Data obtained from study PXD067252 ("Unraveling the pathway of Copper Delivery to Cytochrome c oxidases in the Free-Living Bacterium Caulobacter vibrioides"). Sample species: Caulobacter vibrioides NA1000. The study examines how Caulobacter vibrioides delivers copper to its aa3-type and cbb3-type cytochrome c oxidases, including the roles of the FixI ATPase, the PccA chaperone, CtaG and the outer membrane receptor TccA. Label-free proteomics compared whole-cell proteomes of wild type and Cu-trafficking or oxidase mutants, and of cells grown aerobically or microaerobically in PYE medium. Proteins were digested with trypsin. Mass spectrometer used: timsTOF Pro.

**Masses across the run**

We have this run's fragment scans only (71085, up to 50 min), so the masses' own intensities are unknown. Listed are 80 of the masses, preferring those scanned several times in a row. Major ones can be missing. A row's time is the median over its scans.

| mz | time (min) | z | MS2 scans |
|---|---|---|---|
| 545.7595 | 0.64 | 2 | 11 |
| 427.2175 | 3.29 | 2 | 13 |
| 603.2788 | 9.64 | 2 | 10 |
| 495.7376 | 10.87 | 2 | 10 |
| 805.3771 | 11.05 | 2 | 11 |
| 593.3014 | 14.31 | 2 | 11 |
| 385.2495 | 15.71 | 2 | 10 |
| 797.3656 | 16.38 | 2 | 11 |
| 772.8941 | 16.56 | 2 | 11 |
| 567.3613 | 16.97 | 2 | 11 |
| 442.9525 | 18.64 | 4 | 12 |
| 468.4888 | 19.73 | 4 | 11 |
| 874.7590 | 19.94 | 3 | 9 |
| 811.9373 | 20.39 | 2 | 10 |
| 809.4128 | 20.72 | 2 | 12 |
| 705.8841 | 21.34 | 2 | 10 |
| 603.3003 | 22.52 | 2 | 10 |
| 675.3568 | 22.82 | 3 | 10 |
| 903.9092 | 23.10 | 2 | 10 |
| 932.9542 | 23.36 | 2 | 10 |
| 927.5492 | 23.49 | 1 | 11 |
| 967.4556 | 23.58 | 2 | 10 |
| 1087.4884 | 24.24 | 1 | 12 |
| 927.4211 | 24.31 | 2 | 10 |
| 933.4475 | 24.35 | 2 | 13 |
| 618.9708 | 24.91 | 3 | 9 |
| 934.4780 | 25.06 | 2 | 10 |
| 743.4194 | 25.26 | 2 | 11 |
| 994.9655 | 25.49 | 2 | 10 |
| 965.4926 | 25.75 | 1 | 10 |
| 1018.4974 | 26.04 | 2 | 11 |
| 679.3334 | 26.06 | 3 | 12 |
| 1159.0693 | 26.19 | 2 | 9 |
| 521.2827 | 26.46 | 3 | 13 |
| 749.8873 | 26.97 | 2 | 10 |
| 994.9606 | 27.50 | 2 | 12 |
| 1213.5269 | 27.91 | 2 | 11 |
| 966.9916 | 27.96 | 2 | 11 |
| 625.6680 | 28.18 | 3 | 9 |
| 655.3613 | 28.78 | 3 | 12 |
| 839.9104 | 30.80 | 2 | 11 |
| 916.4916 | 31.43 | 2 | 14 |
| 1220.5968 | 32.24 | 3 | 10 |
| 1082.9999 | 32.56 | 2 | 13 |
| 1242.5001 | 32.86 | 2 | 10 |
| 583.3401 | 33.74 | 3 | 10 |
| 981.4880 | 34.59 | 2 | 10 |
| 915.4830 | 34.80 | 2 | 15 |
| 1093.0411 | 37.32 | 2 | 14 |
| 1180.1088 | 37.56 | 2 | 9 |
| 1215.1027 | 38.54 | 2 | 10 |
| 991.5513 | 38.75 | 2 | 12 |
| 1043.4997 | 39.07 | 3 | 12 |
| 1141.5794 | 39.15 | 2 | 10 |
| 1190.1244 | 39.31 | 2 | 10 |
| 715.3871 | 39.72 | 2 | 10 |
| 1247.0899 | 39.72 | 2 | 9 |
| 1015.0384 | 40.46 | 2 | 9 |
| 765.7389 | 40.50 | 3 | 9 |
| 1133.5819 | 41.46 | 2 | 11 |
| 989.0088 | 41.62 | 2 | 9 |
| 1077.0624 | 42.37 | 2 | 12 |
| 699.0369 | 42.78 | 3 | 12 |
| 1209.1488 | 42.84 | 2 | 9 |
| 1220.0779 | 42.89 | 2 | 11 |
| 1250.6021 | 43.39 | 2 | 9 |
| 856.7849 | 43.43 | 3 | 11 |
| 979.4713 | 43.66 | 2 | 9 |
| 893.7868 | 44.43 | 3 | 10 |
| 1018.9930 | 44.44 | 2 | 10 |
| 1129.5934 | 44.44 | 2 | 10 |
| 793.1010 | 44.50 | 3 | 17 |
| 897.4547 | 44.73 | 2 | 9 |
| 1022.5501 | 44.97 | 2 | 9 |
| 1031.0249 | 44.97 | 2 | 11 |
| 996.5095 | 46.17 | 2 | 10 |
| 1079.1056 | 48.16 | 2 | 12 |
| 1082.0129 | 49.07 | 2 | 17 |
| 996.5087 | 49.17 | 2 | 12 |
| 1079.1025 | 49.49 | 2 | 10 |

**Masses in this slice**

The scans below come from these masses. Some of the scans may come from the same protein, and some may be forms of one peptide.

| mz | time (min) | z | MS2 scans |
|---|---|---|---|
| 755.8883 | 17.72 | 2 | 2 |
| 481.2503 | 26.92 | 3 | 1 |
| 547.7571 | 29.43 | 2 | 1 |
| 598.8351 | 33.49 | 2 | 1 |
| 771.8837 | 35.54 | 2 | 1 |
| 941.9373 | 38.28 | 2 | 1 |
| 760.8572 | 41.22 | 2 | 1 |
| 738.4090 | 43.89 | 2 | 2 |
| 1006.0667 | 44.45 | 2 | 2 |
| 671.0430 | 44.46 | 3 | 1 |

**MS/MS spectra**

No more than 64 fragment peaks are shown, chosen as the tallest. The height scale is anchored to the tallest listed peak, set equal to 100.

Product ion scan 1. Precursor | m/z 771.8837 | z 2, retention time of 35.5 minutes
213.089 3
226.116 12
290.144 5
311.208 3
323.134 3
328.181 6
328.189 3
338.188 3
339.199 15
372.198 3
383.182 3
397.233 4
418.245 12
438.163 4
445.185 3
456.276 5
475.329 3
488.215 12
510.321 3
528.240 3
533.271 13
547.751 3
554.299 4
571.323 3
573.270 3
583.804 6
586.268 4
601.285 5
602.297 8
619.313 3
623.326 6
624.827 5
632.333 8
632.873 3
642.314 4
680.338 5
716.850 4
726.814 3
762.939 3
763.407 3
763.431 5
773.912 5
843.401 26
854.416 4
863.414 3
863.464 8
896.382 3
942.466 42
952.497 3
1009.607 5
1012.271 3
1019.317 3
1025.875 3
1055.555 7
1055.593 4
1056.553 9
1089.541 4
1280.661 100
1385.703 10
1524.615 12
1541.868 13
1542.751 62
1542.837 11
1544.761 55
Sequence: FDPQIVYFDKDR
Certainty: high, 99%
Lower-ranked matches: none in contention
What each peak is: y2 (290.144); y3 (418.245); b4 (488.215); y4 (533.271); y9-NH3++ (583.804); y10-NH3++ (632.333); y5 (680.338); y6 (843.401); b7 (863.414); y7 (942.466); y8 (1055.555); y10 (1280.661); p (1542.751)

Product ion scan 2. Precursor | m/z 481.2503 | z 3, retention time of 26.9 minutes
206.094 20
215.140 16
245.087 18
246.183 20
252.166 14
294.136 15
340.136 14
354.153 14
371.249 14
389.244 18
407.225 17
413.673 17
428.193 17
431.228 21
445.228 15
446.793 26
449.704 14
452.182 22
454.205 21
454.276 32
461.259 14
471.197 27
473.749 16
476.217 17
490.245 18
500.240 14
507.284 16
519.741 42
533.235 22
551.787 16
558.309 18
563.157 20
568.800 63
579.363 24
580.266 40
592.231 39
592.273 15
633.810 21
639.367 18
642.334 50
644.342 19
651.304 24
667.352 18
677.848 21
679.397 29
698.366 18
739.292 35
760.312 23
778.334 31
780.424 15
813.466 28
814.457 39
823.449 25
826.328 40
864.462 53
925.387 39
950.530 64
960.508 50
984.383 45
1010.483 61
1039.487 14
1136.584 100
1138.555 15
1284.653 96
Sequence: SAFGEHHMSVLVK
Certainty: fairly high, 90%
Lower-ranked matches: none in contention
What each peak is: y2 (246.183); internal-FGEH (471.197); b10-H2O++ (533.235); y10++ (568.800); y11-NH3++ (633.810); y11++ (642.334); y12++ (677.848); y7 (813.466); y8 (950.530); b9 (984.383); y10 (1136.584)

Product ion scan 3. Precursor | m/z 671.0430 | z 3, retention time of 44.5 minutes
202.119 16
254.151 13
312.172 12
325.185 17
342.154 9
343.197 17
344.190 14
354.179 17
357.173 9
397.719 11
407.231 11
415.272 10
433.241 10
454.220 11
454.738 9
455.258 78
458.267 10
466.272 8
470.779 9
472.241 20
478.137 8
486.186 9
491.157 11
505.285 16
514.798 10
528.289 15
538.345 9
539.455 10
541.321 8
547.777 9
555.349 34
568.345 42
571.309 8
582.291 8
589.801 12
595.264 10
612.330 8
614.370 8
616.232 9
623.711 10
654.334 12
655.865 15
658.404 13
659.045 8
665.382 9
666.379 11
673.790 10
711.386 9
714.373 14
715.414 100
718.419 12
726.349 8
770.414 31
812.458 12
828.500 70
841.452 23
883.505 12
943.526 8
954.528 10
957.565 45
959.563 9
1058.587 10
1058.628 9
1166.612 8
Sequence: IASAIVEQAATQIFLPNPK
Certainty: high, 99%
Lower-ranked matches: none in contention
What each peak is: b3-H2O (254.151); b4-H2O (325.185); b4 (343.197); y4 (455.258); b6 (555.349); y5 (568.345); y12-NH3++ (655.865); p-NH3+++ (665.382); b7-H2O (666.379); y6 (715.414); b8 (812.458); y7 (828.500); b9 (883.505); b10 (954.528); b12-NH3 (1166.612)

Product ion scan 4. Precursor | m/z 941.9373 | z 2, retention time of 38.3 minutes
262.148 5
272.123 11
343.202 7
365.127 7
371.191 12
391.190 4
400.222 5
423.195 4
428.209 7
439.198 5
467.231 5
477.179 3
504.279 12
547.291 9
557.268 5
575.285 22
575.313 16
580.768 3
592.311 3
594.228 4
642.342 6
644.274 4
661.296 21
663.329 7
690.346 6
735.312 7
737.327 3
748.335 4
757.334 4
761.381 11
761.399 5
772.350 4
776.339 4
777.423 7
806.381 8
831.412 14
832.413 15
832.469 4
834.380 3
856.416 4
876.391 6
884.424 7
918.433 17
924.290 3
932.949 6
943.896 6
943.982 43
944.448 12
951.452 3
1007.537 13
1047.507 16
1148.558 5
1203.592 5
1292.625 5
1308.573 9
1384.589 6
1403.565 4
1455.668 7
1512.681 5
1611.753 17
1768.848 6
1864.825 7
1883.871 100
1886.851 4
Sequence: N(+0.98)GVVGFC(+57.02)TQSAADALESR
Certainty: high, 98%
Lower-ranked matches: none in contention
What each peak is: y2 (262.148); b3 (272.123); internal-GFC(+57.02) (365.127); b4 (371.191); y3 (391.190); a5 (400.222); b5 (428.209); internal-C(+57.02)TQS (477.179); y4 (504.279); a6 (547.291); b6-H2O (557.268); b6 (575.285); y5 (575.313); y6 (690.346); b7 (735.312); y14-NH3++ (748.335); y7 (761.381); y15++ (806.381); y8 (832.413); y17++ (884.424); y10 (1047.507); y11 (1148.558); b13 (1308.573); y13 (1455.668); y14 (1512.681); y15 (1611.753)

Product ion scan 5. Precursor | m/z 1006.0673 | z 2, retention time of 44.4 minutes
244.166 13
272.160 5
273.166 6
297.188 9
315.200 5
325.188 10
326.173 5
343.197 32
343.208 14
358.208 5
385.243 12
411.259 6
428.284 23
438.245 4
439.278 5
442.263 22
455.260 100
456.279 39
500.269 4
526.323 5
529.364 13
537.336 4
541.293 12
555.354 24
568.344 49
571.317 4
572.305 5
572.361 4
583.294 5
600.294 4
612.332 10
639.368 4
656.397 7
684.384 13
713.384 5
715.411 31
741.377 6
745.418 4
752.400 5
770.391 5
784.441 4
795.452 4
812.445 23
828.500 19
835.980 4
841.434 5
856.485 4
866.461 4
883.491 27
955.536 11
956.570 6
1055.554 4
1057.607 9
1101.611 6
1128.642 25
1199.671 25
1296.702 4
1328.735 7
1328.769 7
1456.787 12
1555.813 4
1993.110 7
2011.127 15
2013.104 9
The same neutral mass as scan 3, at another charge and at about the same time. Shared peaks include that scan's b4, b6, b8, b9, y4, y5, y6 and y7.
Sequence: IASAIVEQAATQIFLPNPK
Certainty: high, 99%
Lower-ranked matches: none in contention
What each peak is: y2 (244.166); b3 (272.160); a4 (315.200); b4-H2O (325.188); b4 (343.197); y3 (358.208); a5 (428.284); y4 (455.260); b5 (456.279); b6-H2O (537.336); b6 (555.354); y5 (568.344); a7 (656.397); b7 (684.384); y6 (715.411); b8 (812.445); y7 (828.500); b9-NH3 (866.461); b9 (883.491); y8 (956.570); b11 (1055.554); y9 (1057.607); y10 (1128.642); y11 (1199.671); b13 (1296.702); y13 (1456.787); p (2011.127)

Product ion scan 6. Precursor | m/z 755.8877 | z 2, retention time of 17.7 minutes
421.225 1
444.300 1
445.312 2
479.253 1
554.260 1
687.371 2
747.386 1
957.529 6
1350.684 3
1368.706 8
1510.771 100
Sequence: AAPAGADAQAQDLRR
Certainty: low, 60%
Lower-ranked matches: another sequence or form [low, 40%]
What each peak is: b6-H2O (421.225); y3 (444.300); b7 (554.260); p-NH3++ (747.386); y8 (957.529); y13-H2O (1350.684); y13 (1368.706); p (1510.771)

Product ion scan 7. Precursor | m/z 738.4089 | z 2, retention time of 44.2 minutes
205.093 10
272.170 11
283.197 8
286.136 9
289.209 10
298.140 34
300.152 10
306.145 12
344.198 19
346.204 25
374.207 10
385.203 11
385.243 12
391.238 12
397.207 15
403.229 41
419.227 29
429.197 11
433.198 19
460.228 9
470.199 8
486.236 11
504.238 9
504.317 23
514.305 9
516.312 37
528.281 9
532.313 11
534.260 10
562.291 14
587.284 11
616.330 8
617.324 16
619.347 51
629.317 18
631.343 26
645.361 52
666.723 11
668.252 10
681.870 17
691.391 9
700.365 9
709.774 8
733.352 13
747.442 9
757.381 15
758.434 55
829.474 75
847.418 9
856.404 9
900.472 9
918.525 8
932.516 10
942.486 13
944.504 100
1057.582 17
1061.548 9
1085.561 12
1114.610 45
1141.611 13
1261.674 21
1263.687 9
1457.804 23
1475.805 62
Sequence: LTFGLDALEIGAGAK
Certainty: high, 99%
Lower-ranked matches: none in contention
What each peak is: internal-LDA (300.152); internal-TFG (306.145); b3-H2O (344.198); y4 (346.204); y5 (403.229); b4 (419.227); internal-DALE (429.197); a5 (504.317); b5-H2O (514.305); y6 (516.312); b5 (532.313); b6-H2O (629.317); y13++ (631.343); y7 (645.361); y14++ (681.870); b7-H2O (700.365); y8 (758.434); y9 (829.474); b9-H2O (942.486); y10 (944.504); y11 (1057.582); y12 (1114.610); y13 (1261.674); p (1475.805)

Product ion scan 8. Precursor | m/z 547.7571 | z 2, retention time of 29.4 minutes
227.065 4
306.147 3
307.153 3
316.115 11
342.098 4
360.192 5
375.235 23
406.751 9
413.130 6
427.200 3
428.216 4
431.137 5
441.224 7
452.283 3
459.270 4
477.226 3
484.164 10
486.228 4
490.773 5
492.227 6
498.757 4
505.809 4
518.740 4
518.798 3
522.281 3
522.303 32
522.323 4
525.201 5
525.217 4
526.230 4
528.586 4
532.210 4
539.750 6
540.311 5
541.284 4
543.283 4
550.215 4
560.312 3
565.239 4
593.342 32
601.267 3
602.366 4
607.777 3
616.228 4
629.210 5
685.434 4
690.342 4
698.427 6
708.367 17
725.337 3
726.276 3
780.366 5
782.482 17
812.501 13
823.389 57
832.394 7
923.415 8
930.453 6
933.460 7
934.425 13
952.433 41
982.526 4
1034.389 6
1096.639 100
Sequence: AAEDDAFSLR
Certainty: high, 99%
Lower-ranked matches: none in contention
What each peak is: internal-AFS (306.147); internal-AED (316.115); y3 (375.235); internal-AEDD (431.137); b5-H2O (484.164); y4 (522.303); y5 (593.342); y6 (708.367); y7 (823.389); y8-H2O (934.425); y8 (952.433)

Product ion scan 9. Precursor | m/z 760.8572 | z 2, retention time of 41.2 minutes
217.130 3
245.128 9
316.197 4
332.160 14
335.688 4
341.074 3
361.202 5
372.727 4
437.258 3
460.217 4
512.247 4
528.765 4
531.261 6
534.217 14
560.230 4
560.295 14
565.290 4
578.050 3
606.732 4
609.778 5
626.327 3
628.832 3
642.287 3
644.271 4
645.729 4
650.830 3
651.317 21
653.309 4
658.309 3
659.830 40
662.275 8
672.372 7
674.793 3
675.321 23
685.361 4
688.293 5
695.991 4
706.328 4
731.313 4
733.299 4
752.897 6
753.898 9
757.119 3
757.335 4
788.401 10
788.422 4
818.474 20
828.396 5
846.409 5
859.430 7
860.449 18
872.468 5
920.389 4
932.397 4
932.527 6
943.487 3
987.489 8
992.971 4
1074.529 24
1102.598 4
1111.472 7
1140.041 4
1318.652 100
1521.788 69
Sequence: SDPFSQALDQAWR
Certainty: high, 99%
Lower-ranked matches: none in contention
What each peak is: internal-PF (245.128); internal-PFS (332.160); y2 (361.202); internal-PFSQ (460.217); y9-H2O++ (528.765); b5 (534.217); y4 (560.295); b6-H2O (644.271); y11-H2O++ (650.830); y11-NH3++ (651.317); y11++ (659.830); b6 (662.275); y5 (675.321); y6 (788.401); b8-H2O (828.396); b8 (846.409); y7 (859.430); y8 (987.489); y9 (1074.529); y11 (1318.652)

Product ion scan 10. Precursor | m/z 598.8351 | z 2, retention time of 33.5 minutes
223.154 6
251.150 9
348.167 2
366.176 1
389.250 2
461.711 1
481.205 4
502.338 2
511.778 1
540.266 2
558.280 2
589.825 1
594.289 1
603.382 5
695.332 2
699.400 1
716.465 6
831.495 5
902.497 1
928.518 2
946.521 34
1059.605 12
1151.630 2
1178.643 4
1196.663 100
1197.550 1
Sequence: HIDDLTLITR
Certainty: high, 99%
Lower-ranked matches: none in contention
What each peak is: a2 (223.154); b2 (251.150); b6++ (348.167); b3 (366.176); y3 (389.250); b4 (481.205); y4 (502.338); b9++ (511.778); p-H2O++ (589.825); b5 (594.289); y5 (603.382); b6 (695.332); y6 (716.465); y7 (831.495); y8-H2O (928.518); y8 (946.521); y9 (1059.605); p (1196.663)

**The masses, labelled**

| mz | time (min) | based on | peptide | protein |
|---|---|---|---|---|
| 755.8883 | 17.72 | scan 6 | AAPAGADAQAQDLRR (uncertain) | Type IV secretion system protein virB4 (A0A0H3CAP0), if the peptide is right |
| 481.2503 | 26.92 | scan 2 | SAFGEHHMSVLVK | Type IV secretion system protein virB4 (A0A0H3CAP0) |
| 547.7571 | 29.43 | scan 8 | AAEDDAFSLR | Type IV secretion system protein virB4 (A0A0H3CAP0) |
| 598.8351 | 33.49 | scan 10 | HIDDLTLITR | Type IV secretion system protein virB4 (A0A0H3CAP0) |
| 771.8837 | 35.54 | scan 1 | FDPQIVYFDKDR | Type IV secretion system protein virB4 (A0A0H3CAP0) |
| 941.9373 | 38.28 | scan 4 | N(+0.98)GVVGFC(+57.02)TQSAADALESR | Type IV secretion system protein virB4 (A0A0H3CAP0) |
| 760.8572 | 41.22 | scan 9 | SDPFSQALDQAWR | Type IV secretion system protein virB4 (A0A0H3CAP0) |
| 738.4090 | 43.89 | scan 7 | LTFGLDALEIGAGAK | Type IV secretion system protein virB4 (A0A0H3CAP0) |
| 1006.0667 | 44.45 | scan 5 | IASAIVEQAATQIFLPNPK | Type IV secretion system protein virB4 (A0A0H3CAP0) |
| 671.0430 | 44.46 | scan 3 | IASAIVEQAATQIFLPNPK | Type IV secretion system protein virB4 (A0A0H3CAP0) |

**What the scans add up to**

- Scans 1, 2, 3, 4, 5, 7, 8, 9 and 10: 8 peptides of Type IV secretion system protein virB4 (CCNA_02501, A0A0H3CAP0). These scans cover residues 30-39, 101-113, 226-240, 300-309, 324-336, 464-475 and 667-703 of its 794 residues. Scan 6 may belong here too.